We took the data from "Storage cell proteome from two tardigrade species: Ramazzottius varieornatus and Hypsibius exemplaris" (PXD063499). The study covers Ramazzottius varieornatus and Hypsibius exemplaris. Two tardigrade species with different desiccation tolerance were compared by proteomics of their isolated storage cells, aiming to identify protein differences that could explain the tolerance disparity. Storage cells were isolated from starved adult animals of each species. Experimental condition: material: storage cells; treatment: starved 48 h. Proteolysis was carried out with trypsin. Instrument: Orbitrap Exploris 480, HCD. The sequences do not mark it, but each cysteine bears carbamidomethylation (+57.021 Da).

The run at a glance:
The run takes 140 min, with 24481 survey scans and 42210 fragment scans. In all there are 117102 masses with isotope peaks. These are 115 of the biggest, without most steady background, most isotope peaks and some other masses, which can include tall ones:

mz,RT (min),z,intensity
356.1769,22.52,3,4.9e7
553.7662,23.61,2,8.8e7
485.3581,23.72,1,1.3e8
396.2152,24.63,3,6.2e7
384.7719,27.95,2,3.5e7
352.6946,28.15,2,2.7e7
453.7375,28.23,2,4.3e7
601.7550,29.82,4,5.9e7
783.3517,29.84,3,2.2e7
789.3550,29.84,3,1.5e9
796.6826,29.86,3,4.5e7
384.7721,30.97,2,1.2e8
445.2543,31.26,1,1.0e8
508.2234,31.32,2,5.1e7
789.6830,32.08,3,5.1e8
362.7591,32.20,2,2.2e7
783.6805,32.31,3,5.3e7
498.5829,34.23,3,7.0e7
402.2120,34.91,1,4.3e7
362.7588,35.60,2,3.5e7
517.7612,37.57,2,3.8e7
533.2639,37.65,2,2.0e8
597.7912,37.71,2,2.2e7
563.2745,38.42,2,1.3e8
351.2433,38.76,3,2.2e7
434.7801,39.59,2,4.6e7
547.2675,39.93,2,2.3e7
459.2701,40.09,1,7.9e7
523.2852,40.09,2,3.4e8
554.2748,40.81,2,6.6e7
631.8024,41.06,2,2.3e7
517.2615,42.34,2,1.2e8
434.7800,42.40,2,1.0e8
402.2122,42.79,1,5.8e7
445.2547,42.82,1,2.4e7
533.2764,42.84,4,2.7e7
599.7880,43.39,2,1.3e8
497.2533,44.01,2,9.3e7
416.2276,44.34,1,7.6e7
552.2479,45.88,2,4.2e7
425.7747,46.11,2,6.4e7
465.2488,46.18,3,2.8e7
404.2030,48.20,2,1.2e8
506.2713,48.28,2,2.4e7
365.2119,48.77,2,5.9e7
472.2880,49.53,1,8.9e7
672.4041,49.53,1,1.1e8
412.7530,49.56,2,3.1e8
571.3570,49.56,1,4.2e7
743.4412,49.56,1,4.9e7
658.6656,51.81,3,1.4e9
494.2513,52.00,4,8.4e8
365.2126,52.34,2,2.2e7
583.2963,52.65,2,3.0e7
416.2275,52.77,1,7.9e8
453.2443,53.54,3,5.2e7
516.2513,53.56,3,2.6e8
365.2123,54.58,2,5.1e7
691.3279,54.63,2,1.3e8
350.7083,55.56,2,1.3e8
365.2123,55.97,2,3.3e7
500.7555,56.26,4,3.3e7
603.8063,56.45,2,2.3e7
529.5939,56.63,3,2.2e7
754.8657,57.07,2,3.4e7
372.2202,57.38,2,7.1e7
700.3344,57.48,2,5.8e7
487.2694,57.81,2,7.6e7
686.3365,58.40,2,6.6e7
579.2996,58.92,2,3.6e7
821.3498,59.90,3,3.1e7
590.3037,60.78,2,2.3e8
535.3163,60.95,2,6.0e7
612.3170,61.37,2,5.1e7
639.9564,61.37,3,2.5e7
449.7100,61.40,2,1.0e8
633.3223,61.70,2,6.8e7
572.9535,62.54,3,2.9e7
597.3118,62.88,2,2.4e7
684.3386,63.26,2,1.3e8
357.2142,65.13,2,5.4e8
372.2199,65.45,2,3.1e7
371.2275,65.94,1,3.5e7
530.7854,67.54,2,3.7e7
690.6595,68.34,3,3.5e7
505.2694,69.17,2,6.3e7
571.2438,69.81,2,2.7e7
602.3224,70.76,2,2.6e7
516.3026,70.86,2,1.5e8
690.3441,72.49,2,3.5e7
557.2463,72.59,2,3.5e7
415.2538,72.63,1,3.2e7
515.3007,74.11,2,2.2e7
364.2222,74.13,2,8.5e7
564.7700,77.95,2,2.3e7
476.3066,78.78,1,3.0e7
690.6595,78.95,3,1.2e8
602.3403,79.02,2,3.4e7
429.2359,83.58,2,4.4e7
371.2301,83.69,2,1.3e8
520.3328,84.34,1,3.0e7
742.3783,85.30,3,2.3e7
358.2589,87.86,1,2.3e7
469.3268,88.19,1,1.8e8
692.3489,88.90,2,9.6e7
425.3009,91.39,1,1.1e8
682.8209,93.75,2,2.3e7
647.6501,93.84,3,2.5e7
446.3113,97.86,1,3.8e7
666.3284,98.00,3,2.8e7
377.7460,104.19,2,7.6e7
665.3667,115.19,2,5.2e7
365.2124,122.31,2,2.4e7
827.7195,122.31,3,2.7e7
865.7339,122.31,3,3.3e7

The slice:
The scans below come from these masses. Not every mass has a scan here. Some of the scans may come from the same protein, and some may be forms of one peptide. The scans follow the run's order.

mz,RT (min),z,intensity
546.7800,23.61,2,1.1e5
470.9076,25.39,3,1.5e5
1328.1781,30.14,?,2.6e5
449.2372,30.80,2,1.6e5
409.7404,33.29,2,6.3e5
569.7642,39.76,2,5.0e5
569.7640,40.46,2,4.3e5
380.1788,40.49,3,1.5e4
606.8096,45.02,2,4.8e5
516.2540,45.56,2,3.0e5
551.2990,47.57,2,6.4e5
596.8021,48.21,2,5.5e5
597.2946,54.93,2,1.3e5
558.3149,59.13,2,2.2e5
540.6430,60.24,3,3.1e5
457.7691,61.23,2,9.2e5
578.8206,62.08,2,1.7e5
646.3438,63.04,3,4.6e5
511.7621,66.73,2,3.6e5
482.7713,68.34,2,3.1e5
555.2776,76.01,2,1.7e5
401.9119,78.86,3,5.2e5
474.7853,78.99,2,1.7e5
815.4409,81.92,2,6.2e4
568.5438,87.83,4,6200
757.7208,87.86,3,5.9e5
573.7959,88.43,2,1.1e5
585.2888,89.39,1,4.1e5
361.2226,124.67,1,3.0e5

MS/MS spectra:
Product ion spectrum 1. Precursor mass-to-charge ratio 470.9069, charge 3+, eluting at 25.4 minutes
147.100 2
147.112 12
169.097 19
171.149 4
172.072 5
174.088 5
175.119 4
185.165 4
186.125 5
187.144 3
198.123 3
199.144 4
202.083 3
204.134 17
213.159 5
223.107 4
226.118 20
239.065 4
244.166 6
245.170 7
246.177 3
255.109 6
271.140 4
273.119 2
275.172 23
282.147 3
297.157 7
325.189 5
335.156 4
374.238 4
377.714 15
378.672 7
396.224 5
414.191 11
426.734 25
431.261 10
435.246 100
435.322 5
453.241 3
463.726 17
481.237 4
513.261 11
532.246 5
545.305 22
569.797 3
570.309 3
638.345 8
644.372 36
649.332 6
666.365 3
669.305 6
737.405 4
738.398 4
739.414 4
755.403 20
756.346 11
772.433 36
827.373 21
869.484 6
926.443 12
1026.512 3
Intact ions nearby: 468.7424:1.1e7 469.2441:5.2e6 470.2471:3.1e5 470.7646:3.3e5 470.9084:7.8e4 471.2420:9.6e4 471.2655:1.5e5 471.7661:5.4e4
Peak labels: b2 at 172.072; y1 at 175.119; b3-H2O at 255.109; b3 at 273.119; y5 2+ at 335.156; y6 2+ at 378.672; y7 2+ at 414.191; y8 2+ at 463.726; y9 2+ at 513.261; y4 at 532.246; y10 2+ at 569.797; b7-NH3 at 638.345; y5 at 669.305; y7 at 827.373; y8 at 926.443
Putative peptide: NGTLVVASHNNER
Certainty: almost certain

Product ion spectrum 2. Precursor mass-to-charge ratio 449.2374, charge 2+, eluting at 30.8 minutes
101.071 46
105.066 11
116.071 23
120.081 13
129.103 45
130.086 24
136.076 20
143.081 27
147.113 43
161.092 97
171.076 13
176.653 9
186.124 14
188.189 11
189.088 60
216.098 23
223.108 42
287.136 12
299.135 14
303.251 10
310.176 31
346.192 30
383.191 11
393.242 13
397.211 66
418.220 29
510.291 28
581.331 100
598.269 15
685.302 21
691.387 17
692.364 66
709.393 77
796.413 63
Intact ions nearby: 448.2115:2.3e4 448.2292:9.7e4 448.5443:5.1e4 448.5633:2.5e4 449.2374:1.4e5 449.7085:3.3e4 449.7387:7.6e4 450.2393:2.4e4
Peak labels: immonium Q at 101.071; y1-H2O at 129.103; y1-NH3 at 130.086; immonium Y at 136.076; y1 at 147.113; a2 at 161.092; b2-H2O at 171.076; b2 at 189.088; int(SQ) at 216.098; int(SQA) at 287.136; b3-H2O at 299.135; y2 at 310.176; y6-H2O 2+ at 346.192; y3 at 397.211; y4 at 510.291; y5 at 581.331; y6-H2O at 691.387; y6-NH3 at 692.364; y6 at 709.393; y7 at 796.413
Putative peptide: TSQALSYK
Certainty: almost certain

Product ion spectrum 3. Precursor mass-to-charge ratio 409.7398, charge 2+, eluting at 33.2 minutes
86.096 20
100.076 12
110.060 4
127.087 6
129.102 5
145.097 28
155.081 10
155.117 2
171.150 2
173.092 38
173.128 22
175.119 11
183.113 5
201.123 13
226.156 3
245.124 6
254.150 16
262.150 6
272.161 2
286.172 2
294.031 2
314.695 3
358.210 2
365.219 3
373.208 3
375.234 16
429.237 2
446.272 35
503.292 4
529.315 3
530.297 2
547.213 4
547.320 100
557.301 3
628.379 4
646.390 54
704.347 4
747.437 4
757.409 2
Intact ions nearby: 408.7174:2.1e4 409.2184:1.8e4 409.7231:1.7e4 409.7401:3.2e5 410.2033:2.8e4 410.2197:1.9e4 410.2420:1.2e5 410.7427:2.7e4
Peak labels: immonium L/I at 86.096; a2 at 145.097; b2-H2O at 155.081; b2 at 173.092; int(TV-CO) at 173.128; y1 at 175.119; int(TV-H2O) at 183.113; int(TV) at 201.123; y2-NH3 at 245.124; b3-H2O at 254.150; y2 at 262.150; b3 at 272.161; y6-H2O 2+ at 314.695; y3-NH3 at 358.210; y7-H2O 2+ at 365.219; b4 at 373.208; y3 at 375.234; y4 at 446.272; y5-NH3 at 530.297; y5 at 547.320; y6-H2O at 628.379; y6 at 646.390; y7 at 747.437
Putative peptide: ATVTALSR
Certainty: almost certain

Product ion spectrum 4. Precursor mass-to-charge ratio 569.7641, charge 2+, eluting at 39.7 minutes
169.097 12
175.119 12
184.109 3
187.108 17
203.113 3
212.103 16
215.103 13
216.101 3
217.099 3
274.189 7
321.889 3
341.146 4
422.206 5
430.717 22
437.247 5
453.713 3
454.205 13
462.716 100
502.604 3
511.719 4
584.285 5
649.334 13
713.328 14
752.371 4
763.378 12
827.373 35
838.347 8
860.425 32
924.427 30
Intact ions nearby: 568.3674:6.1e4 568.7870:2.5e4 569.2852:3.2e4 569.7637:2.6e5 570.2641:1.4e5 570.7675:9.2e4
Peak labels: y1 at 175.119; int(PN-CO) at 184.109; a2 at 187.108; int(PN) at 212.103; b2 at 215.103; y2 at 274.189; int(PNE) at 341.146; y7-CH4SO 2+ at 430.717; y3 at 437.247; y7-H2O 2+ at 453.713; y7-NH3 2+ at 454.205; y7 2+ at 462.716; y8-NH3 2+ at 511.719; y4 at 584.285; y5-CH4SO at 649.334; y5 at 713.328; y6-CH4SO at 763.378; y6 at 827.373; y7-CH4SO at 860.425; y7 at 924.427
Putative peptide: VDPNEM[+15.9949]YVR
Certainty: almost certain

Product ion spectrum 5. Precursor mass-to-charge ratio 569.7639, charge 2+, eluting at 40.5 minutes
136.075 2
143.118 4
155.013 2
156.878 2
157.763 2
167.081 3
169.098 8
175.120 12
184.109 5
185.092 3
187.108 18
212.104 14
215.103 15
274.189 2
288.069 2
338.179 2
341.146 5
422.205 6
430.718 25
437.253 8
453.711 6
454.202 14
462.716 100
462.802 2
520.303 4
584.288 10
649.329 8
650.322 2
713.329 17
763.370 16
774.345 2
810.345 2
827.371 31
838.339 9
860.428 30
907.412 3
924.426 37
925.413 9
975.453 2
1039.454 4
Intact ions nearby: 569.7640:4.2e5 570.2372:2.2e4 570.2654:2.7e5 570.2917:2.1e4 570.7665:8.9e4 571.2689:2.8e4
Same precursor as scan 4. Shared peaks include scan 4's y1, y2, y3, y4, y5, y6, y7 and y7 2+.
Peak labels: immonium Y at 136.075; y1 at 175.120; int(PN-CO) at 184.109; a2 at 187.108; int(PN) at 212.104; b2 at 215.103; y2 at 274.189; int(PNE) at 341.146; y7-CH4SO 2+ at 430.718; y3 at 437.253; y7-H2O 2+ at 453.711; y7-NH3 2+ at 454.202; y7 2+ at 462.716; y4 at 584.288; y5-CH4SO at 649.329; y5 at 713.329; y6-CH4SO at 763.370; y6-NH3 at 810.345; y6 at 827.371; y7-CH4SO at 860.428; y7-NH3 at 907.412; y7 at 924.426; y8-CH4SO at 975.453; y8 at 1039.454
Putative peptide: VDPNEM[+15.9949]YVR
Certainty: almost certain

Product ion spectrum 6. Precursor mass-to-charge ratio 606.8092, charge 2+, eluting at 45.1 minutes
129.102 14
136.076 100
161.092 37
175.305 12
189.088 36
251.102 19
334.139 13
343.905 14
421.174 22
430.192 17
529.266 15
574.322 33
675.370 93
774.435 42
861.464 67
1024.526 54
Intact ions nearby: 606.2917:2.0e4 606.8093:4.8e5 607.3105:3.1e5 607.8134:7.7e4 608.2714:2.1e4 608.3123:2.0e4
Peak labels: y1-H2O at 129.102; immonium Y at 136.076; a2 at 161.092; b2 at 189.088; int(SY) at 251.102; b3-H2O at 334.139; b4-H2O at 421.174; y6 at 574.322; y7 at 675.370; y8 at 774.435; y9 at 861.464; y10 at 1024.526
Putative peptide: TSYSVTGEAAVK
Certainty: highly likely

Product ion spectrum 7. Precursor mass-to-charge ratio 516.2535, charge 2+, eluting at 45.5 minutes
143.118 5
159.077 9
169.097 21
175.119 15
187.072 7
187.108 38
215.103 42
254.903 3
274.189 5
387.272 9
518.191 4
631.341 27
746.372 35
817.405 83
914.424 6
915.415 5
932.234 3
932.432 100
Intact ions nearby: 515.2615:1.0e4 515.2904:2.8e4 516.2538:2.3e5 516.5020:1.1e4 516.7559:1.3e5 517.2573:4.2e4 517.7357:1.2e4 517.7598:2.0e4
Peak labels: int(DA-CO) at 159.077; y1 at 175.119; int(DA) at 187.072; a2 at 187.108; b2 at 215.103; y2 at 274.189; y3 at 387.272; y5 at 631.341; y6 at 746.372; y7 at 817.405; y8-H2O at 914.424; y8-NH3 at 915.415; y8 at 932.432
Putative peptide: VDADDEIVR
Certainty: almost certain

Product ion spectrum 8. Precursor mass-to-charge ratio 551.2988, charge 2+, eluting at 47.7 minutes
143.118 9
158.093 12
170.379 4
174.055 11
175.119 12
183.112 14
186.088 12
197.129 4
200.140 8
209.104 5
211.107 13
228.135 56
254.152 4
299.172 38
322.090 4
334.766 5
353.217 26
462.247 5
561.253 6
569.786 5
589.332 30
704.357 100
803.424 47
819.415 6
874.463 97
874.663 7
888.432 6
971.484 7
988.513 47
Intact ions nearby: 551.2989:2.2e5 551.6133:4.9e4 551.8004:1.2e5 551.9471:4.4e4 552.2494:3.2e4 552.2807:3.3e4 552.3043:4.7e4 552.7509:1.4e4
Peak labels: y1-NH3 at 158.093; y1 at 175.119; int(NA) at 186.088; a2 at 200.140; b2-NH3 at 211.107; b2 at 228.135; b3 at 299.172; y5 at 589.332; y6 at 704.357; y7 at 803.424; y8 at 874.463; y9-NH3 at 971.484; y9 at 988.513
Putative peptide: INAVDSEVVR
Certainty: almost certain

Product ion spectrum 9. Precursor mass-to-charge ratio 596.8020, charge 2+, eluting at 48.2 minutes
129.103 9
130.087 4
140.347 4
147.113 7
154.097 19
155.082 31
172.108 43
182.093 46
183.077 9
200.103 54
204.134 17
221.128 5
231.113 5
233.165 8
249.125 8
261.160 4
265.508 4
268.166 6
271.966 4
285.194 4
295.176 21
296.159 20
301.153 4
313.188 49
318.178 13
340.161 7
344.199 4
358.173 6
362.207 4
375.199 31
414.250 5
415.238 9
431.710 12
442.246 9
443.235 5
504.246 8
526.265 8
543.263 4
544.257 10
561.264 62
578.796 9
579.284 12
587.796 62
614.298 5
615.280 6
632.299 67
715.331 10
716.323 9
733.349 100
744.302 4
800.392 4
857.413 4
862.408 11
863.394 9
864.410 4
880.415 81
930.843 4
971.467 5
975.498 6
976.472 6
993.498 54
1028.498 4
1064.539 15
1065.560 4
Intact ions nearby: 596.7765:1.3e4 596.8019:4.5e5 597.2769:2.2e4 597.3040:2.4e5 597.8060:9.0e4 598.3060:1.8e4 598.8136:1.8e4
Peak labels: y1-H2O at 129.103; y1-NH3 at 130.087; y1 at 147.113; a2 at 172.108; b2-H2O at 182.093; b2-NH3 at 183.077; b2 at 200.103; y2 at 204.134; int(FT-CO) at 221.128; int(FT-H2O) at 231.113; int(LF-CO) at 233.165; int(FT) at 249.125; int(LF) at 261.160; a3 at 285.194; b3-H2O at 295.176; b3-NH3 at 296.159; y3-NH3 at 301.153; b3 at 313.188; y3 at 318.178; int(LFT-H2O) at 344.199; y4-NH3 at 358.173; int(LFT) at 362.207; y4 at 375.199; y9-H2O 2+ at 431.710; b4-H2O at 442.246; b4-NH3 at 443.235; y5 at 504.246; y6 at 561.264; prec-H2O 2+ at 587.796; y7-H2O at 614.298; y7-NH3 at 615.280; y7 at 632.299; y8-H2O at 715.331; y8-NH3 at 716.323; y8 at 733.349; b8-H2O at 800.392; b9-H2O at 857.413; y9-H2O at 862.408; y9-NH3 at 863.394; y9 at 880.415; b10-H2O at 971.467; y10-H2O at 975.498; y10-NH3 at 976.472; y10 at 993.498; y11 at 1064.539
Putative peptide: QALFTAGEGNGK
Certainty: almost certain

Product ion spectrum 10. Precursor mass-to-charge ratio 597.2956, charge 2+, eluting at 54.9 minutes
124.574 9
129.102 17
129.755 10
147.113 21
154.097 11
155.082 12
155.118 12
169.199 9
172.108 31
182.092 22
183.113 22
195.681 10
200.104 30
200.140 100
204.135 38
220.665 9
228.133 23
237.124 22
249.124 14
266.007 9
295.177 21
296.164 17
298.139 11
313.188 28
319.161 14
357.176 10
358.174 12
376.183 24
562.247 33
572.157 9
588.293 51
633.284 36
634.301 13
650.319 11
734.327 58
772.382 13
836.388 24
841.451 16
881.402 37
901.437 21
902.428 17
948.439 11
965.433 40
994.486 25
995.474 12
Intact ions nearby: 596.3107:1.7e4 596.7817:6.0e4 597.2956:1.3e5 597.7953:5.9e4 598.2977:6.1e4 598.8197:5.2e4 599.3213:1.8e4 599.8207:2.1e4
Against scan 9, the neutral mass is about 0.99 Da heavier. The peaks in common include scan 9's b2, b3, y1 and y2. Shifted by that mass: scan 9's y3 to 319.161, y4 to 376.183, y6 to 562.247, y7 to 633.284, y8 to 734.327.
Peak labels: y1-H2O at 129.102; y1 at 147.113; a2 at 172.108; b2-H2O at 182.092; b2 at 200.104; y2 at 204.135; int(FT) at 249.124; b3-H2O at 295.177; b3-NH3 at 296.164; b3 at 313.188; y3 at 319.161; y4-H2O at 358.174; y4 at 376.183; y6 at 562.247; prec-H2O 2+ at 588.293; y7 at 633.284; y8 at 734.327; y9 at 881.402; y10 at 994.486
Putative peptide: QALFTAGEGN[+0.9840]GK
Certainty: almost certain

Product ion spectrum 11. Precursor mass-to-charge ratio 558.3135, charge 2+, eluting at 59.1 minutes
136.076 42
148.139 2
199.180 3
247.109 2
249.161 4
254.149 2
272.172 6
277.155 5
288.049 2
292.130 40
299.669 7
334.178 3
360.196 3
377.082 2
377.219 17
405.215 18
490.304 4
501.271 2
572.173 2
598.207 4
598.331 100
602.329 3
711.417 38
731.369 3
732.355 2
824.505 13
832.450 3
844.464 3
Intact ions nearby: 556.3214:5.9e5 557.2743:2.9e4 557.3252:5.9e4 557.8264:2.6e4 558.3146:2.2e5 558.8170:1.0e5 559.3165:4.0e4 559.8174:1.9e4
Peak labels: immonium Y at 136.076; int(YI-CO) at 249.161; y2 at 272.172; int(YI) at 277.155; b3 at 292.130; y5 2+ at 299.669; int(GYI) at 334.178; a4 at 377.219; b4 at 405.215; y5 at 598.331; y6 at 711.417; y7 at 824.505; b8 at 844.464
Putative peptide: AGYIIPTQPR
Certainty: almost certain

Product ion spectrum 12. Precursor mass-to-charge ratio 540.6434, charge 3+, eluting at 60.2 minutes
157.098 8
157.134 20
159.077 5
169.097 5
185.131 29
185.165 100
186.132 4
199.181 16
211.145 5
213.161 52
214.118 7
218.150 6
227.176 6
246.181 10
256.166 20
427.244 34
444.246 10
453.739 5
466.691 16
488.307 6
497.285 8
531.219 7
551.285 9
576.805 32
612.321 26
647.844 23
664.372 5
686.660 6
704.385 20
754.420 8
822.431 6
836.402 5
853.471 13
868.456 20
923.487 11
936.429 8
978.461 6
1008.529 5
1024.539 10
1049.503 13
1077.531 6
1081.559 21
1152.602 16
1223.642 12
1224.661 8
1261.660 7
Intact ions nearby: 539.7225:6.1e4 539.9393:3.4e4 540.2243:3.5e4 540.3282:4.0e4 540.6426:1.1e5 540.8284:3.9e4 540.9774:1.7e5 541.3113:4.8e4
Peak labels: int(GV) at 157.098; int(LA-CO) at 157.134; int(LA) at 185.131; a2 at 185.165; int(LA) isotope at 186.132; b2 at 213.161; int(VN) at 214.118; y2 at 246.181; int(LAA) at 256.166; y4 at 488.307; y11 2+ at 576.805; y12 2+ at 612.321; y13 2+ at 647.844; y14 2+ at 704.385; y6 at 754.420; y7 at 868.456; y9 at 1024.539; y10 at 1081.559; y11 at 1152.602; y12 at 1223.642; b13 at 1261.660
Putative peptide: IVLAAAGGVNHEELVK
Certainty: almost certain

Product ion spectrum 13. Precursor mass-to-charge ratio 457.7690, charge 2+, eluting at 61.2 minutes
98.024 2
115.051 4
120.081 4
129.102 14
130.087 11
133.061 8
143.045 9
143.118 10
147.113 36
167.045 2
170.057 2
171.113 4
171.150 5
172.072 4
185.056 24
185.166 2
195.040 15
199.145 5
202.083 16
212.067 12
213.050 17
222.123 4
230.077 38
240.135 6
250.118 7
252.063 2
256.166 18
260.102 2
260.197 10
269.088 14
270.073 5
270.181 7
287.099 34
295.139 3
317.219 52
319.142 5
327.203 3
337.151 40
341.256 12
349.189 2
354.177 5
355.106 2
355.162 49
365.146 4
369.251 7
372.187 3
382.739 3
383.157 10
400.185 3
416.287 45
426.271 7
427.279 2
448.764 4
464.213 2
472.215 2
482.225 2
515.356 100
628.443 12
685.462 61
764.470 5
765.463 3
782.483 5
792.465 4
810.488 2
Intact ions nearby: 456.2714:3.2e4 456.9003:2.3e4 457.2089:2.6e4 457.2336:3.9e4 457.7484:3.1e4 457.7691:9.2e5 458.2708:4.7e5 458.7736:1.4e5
Peak labels: y1-H2O at 129.102; y1-NH3 at 130.087; int(GI-CO) at 143.118; y1 at 147.113; int(GI) at 171.113; int(VV-CO) at 171.150; int(NG) at 172.072; int(VV) at 199.145; a2 at 202.083; b2-H2O at 212.067; b2-NH3 at 213.050; b2 at 230.077; int(VVG) at 256.166; y2 at 260.197; b3-H2O at 269.088; b3-NH3 at 270.073; int(GIV) at 270.181; b3 at 287.099; y3 at 317.219; int(GIVV) at 369.251; a4 at 372.187; b4-NH3 at 383.157; b4 at 400.185; y4 at 416.287; prec-H2O 2+ at 448.764; b5-NH3 at 482.225; y5 at 515.356; y6 at 628.443; y7 at 685.462; y8-NH3 at 782.483
Putative peptide: DNGIVVGIK
Certainty: almost certain

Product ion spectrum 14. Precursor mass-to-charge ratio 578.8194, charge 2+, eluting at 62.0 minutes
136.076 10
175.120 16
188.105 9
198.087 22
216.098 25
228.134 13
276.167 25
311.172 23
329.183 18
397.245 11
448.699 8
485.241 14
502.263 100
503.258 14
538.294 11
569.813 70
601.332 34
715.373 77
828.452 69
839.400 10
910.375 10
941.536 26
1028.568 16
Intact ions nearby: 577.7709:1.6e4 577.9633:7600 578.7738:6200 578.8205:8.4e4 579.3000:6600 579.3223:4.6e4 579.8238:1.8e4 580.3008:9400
Peak labels: y1 at 175.120; a2 at 188.105; b2-H2O at 198.087; b2 at 216.098; int(IN) at 228.134; y2 at 276.167; b3-H2O at 311.172; b3 at 329.183; y4-NH3 at 485.241; y4 at 502.263; b5-H2O at 538.294; prec-H2O 2+ at 569.813; y5 at 601.332; y6 at 715.373; y7 at 828.452; y8 at 941.536; y9 at 1028.568
Putative peptide: QSIINVPETR
Certainty: about even
Runners-up: QSILNVPETR (about even)

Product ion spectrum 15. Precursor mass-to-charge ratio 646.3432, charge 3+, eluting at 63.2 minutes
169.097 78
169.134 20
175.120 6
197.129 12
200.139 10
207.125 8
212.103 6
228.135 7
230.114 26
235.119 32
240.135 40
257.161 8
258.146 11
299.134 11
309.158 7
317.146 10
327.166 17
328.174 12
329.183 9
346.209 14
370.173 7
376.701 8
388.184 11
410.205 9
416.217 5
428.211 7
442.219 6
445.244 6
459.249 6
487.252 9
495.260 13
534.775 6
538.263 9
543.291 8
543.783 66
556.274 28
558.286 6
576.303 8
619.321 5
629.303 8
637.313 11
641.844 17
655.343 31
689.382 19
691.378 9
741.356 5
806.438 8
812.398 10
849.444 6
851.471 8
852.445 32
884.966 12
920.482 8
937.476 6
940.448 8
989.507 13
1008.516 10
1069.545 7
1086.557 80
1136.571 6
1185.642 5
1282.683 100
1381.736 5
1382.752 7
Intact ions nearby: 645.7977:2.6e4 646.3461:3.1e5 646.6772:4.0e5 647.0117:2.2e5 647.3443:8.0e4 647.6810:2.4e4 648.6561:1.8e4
Peak labels: b2 at 169.097; int(VP-CO) at 169.134; int(VP) at 197.129; int(QV-CO) at 200.139; int(PH-CO) at 207.125; int(TQ-H2O) at 212.103; int(QV) at 228.135; int(TQ) at 230.114; int(PH) at 235.119; b3 at 240.135; y2-H2O at 257.161; y2-NH3 at 258.146; int(STQ-H2O) at 299.134; b4-H2O at 309.158; int(STQ) at 317.146; b4 at 327.166; y3-NH3 at 329.183; y3 at 346.209; int(ASTQ) at 388.184; b5-H2O at 410.205; int(STQV) at 416.217; b5 at 428.211; y8 2+ at 495.260; b11-NH3 2+ at 534.775; b6-H2O at 538.263; b11 2+ at 543.291; y9 2+ at 543.783; b6 at 556.274; y5-H2O at 558.286; y5 at 576.303; y11 2+ at 641.844; b7 at 655.343; y6 at 689.382; y12 2+ at 691.378; int(PHYLTE) at 741.356; y15 2+ at 849.444; b9 at 851.471; y7 at 852.445; y16 2+ at 884.966; y17 2+ at 920.482; y8 at 989.507; y9-NH3 at 1069.545; y9 at 1086.557; y10 at 1185.642; y11 at 1282.683; y12 at 1381.736; y12 isotope at 1382.752
Putative peptide: PAASTQVPVPHYLTEAQK
Certainty: almost certain

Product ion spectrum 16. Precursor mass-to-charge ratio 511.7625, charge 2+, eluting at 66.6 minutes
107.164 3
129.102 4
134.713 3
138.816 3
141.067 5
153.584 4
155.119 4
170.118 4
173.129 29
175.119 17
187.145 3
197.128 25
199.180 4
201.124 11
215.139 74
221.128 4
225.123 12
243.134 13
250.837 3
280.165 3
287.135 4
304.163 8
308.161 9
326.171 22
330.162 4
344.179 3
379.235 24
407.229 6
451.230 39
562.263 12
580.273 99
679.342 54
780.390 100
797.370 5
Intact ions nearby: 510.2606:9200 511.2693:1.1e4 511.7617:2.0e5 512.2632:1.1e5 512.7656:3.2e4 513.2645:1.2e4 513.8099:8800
Peak labels: int(TV-CO) at 173.129; y1 at 175.119; int(TV) at 201.124; a2 at 215.139; b2-H2O at 225.123; b2 at 243.134; y2-NH3 at 287.135; y2 at 304.163; b3-H2O at 326.171; b3 at 344.179; y3 at 451.230; y4-H2O at 562.263; y4 at 580.273; y5 at 679.342; y6 at 780.390
Putative peptide: ELTVEFER
Certainty: almost certain

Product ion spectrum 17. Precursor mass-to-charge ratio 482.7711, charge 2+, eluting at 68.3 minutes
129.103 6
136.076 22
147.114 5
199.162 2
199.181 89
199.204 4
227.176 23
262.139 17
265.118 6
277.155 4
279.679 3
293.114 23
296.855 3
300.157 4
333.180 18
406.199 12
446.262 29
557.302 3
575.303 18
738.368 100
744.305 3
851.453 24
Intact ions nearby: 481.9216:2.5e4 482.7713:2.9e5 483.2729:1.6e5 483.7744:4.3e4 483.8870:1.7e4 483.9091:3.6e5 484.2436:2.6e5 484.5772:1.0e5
Peak labels: y1-H2O at 129.103; immonium Y at 136.076; y1 at 147.114; a2 at 199.181; b2 at 227.176; y2 at 262.139; int(YE-CO) at 265.118; int(LY) at 277.155; int(YE) at 293.114; int(LAD) at 300.157; y3 at 333.180; int(LYE) at 406.199; y4 at 446.262; y5-H2O at 557.302; y5 at 575.303; y6 at 738.368; y7 at 851.453
Putative peptide: LLYELADK
Certainty: almost certain

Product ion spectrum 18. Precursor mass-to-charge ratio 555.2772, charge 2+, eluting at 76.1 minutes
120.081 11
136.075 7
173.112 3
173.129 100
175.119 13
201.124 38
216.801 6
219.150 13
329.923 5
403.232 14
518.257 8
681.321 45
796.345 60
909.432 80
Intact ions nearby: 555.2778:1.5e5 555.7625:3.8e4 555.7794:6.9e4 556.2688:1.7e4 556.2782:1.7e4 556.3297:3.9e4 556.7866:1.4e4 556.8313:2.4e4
Peak labels: immonium Y at 136.075; a2 at 173.129; y1 at 175.119; b2 at 201.124; y3 at 403.232; y4 at 518.257; y5 at 681.321; y6 at 796.345; y7 at 909.432
Putative peptide: SLLDYDVER
Certainty: almost certain

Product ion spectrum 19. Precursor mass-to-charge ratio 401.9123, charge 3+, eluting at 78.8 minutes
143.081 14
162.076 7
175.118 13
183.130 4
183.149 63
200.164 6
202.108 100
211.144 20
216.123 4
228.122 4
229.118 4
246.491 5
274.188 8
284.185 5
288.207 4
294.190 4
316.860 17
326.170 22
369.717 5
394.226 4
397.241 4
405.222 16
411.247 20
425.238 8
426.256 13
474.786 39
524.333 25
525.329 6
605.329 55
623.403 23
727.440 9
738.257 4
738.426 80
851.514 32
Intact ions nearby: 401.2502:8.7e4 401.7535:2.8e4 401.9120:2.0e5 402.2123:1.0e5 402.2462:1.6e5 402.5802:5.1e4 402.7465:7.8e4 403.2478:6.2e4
Peak labels: b2 at 143.081; y1 at 175.118; int(IP-CO) at 183.149; int(IP) at 211.144; int(LD) at 229.118; y2 at 274.188; y8 3+ at 316.860; int(PLD) at 326.170; y6 2+ at 369.717; y3-NH3 at 394.226; y3 at 411.247; int(PLDV) at 425.238; y7 2+ at 426.256; y8 2+ at 474.786; y4 at 524.333; y5 at 623.403; y6 at 738.426; y7 at 851.514
Putative peptide: AAIPLDVLHVR
Certainty: almost certain

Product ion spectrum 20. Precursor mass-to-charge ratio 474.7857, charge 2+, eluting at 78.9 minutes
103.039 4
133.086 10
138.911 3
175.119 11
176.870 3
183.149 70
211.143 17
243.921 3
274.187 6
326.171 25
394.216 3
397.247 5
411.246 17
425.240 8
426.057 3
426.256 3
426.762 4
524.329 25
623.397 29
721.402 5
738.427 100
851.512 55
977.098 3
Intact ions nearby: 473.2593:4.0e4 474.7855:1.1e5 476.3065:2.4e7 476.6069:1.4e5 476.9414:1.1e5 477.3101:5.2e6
Against scan 19, the neutral mass is about 255.16 Da lighter. Shared peaks include scan 19's y1, y2, y3, y4, y5, y6, y7 and y7 2+.
Peak labels: y1 at 175.119; a2 at 183.149; b2 at 211.143; y2 at 274.187; b3 at 326.171; y3-NH3 at 394.216; y3 at 411.246; b4 at 425.240; y7 2+ at 426.256; y4 at 524.329; y5 at 623.397; y6-NH3 at 721.402; y6 at 738.427; y7 at 851.512
Putative peptide: PLDVLHVR
Certainty: almost certain

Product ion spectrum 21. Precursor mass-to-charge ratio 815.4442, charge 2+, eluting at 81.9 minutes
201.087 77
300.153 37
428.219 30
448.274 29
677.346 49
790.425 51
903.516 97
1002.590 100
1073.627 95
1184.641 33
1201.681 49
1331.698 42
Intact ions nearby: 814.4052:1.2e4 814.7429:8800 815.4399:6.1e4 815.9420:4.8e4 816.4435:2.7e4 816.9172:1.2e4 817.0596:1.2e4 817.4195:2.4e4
Peak labels: b2 at 201.087; b3 at 300.153; y4 at 448.274; y6 at 677.346; y7 at 790.425; y8 at 903.516; y9 at 1002.590; y10 at 1073.627; y11-NH3 at 1184.641; y11 at 1201.681
Putative peptide: EAVEQAVLLNDSTLK
Certainty: highly likely

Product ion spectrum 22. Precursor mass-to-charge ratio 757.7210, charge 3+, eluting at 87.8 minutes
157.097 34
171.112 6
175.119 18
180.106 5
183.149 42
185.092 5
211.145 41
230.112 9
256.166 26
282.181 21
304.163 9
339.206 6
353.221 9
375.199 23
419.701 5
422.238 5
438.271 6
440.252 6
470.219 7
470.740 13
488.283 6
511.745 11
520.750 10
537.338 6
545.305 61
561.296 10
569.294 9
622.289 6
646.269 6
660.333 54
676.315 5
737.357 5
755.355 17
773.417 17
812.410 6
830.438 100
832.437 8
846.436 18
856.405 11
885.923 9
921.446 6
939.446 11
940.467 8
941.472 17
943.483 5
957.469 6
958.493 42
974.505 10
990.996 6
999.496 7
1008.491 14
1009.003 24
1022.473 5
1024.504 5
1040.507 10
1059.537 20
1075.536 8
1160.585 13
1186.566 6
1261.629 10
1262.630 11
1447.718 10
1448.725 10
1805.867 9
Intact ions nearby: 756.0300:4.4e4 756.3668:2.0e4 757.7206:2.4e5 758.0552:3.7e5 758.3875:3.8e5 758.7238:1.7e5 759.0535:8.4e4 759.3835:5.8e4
Peak labels: b2 at 157.097; int(GL) at 171.112; y1 at 175.119; int(PI-CO) at 183.149; int(PI) at 211.145; int(TQ) at 230.112; b3 at 256.166; int(PIA) at 282.181; y2 at 304.163; int(PIAG) at 339.206; b4 at 353.221; y3 at 375.199; int(PIAGT) at 440.252; y9-H2O 2+ at 470.740; y4 at 488.283; b6 at 537.338; y5 at 545.305; int(PIAGTE) at 569.294; y6 at 660.333; y7 at 773.417; y8-H2O at 812.410; y8 at 830.438; y9-H2O at 940.467; y9-NH3 at 941.472; y9 at 958.493; y20-H2O 2+ at 999.496; y20 2+ at 1008.491; y10 at 1059.537; y11 at 1160.585; y12 at 1261.629; y12 isotope at 1262.630; y14 at 1447.718; y14 isotope at 1448.725; y18 at 1805.867
Putative peptide: GVVPIAGTEGETTTQGLDGLAER
Certainty: almost certain

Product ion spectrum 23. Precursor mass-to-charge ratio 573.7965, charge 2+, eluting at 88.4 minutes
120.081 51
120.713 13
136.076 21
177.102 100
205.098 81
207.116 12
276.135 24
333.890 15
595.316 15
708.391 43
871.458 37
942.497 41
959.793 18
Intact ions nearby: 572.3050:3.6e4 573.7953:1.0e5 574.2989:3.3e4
Peak labels: immonium F at 120.081; immonium Y at 136.076; a2 at 177.102; b2 at 205.098; b3 at 276.135; y5 at 595.316; y6 at 708.391; y7 at 871.458; y8 at 942.497
Putative peptide: GFAYIEFATK
Certainty: highly likely

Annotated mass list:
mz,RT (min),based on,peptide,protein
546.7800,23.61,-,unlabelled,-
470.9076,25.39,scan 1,NGTLVVASHNNER,Electron transfer flavoprotein subunit alpha (A0A1W0WTD0)
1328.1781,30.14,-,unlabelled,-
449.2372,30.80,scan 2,TSQALSYK,Mitochondrial-processing peptidase subunit beta (A0A1W0WYZ4)
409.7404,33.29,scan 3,ATVTALSR,Fructose-bisphosphate aldolase (A0A9X6NA29)
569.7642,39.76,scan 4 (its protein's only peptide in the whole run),VDPNEM[+15.9949]YVR,Uncharacterized protein (A0A1W0WYR6) (rests on one peptide)
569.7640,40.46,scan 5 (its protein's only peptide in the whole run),VDPNEM[+15.9949]YVR,Uncharacterized protein (A0A1W0WYR6) (rests on one peptide)
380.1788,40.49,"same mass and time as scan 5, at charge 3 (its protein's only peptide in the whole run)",VDPNEM[+15.9949]YVR,Uncharacterized protein (A0A1W0WYR6) (rests on one peptide)
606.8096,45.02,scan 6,TSYSVTGEAAVK,Maltase-glucoamylase 2 (A0A9X6NC00)
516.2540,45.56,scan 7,VDADDEIVR,Maltase-glucoamylase 2 (A0A9X6NC00)
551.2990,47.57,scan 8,INAVDSEVVR,Mitochondrial-processing peptidase subunit beta (A0A1W0WYZ4)
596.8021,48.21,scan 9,QALFTAGEGNGK,Fructose-bisphosphate aldolase (A0A9X6NA29)
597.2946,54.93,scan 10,QALFTAGEGN[+0.9840]GK,Fructose-bisphosphate aldolase (A0A9X6NA29)
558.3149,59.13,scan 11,AGYIIPTQPR,Maltase-glucoamylase 2 (A0A9X6NC00)
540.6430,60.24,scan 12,IVLAAAGGVNHEELVK,Mitochondrial-processing peptidase subunit beta (A0A1W0WYZ4)
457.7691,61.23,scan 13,DNGIVVGIK,Fructose-bisphosphate aldolase (A0A9X6NA29)
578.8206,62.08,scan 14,QSIINVPETR (I or L uncertain),Mitochondrial-processing peptidase subunit beta (A0A1W0WYZ4)
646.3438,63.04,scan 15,PAASTQVPVPHYLTEAQK,Fructose-bisphosphate aldolase (A0A9X6NA29)
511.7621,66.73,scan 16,ELTVEFER,Maltase-glucoamylase 2 (A0A9X6NC00)
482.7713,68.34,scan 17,LLYELADK,Electron transfer flavoprotein subunit alpha (A0A1W0WTD0)
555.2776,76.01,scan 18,SLLDYDVER,Maltase-glucoamylase 2 (A0A9X6NC00)
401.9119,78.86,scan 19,AAIPLDVLHVR,Maltase-glucoamylase 2 (A0A9X6NC00)
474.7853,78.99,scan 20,PLDVLHVR,Maltase-glucoamylase 2 (A0A9X6NC00)
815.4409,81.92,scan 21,EAVEQAVLLNDSTLK,Polyadenylate-binding protein 2 (A0A1W0WPZ5)
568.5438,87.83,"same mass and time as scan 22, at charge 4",GVVPIAGTEGETTTQGLDGLAER,Fructose-bisphosphate aldolase (A0A9X6NA29)
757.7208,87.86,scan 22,GVVPIAGTEGETTTQGLDGLAER,Fructose-bisphosphate aldolase (A0A9X6NA29)
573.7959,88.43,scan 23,GFAYIEFATK,Polyadenylate-binding protein 2 (A0A1W0WPZ5)
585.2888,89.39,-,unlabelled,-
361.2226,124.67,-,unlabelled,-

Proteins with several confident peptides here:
- Scans 1 and 17: 2 peptides of Electron transfer flavoprotein subunit alpha (BV898_07460, A0A1W0WTD0). These scans cover residues 47-59 and 261-268 of its 359 residues.
- Scans 2, 8, 12 and 14: 4 peptides of Mitochondrial-processing peptidase subunit beta (BV898_05699, A0A1W0WYZ4). These scans cover residues 29-46, 226-241 and 429-438 of its 476 residues.
- Scans 3, 9, 10, 13, 15 and 22: 5 peptides of Fructose-bisphosphate aldolase (BV898_15045, A0A9X6NA29). These scans cover residues 16-33, 81-92, 124-132, 136-158 and 276-283 of its 388 residues.
- Scans 6, 7, 11, 16, 18, 19 and 20: 7 peptides of Maltase-glucoamylase 2 (BV898_14945, A0A9X6NC00). These scans cover residues 109-128, 354-364, 405-413, 791-800 and 867-875 of its 953 residues.
- Scans 21 and 23: 2 peptides of Polyadenylate-binding protein 2 (BV898_08656, A0A1W0WPZ5). These scans cover residues 191-215 of its 289 residues.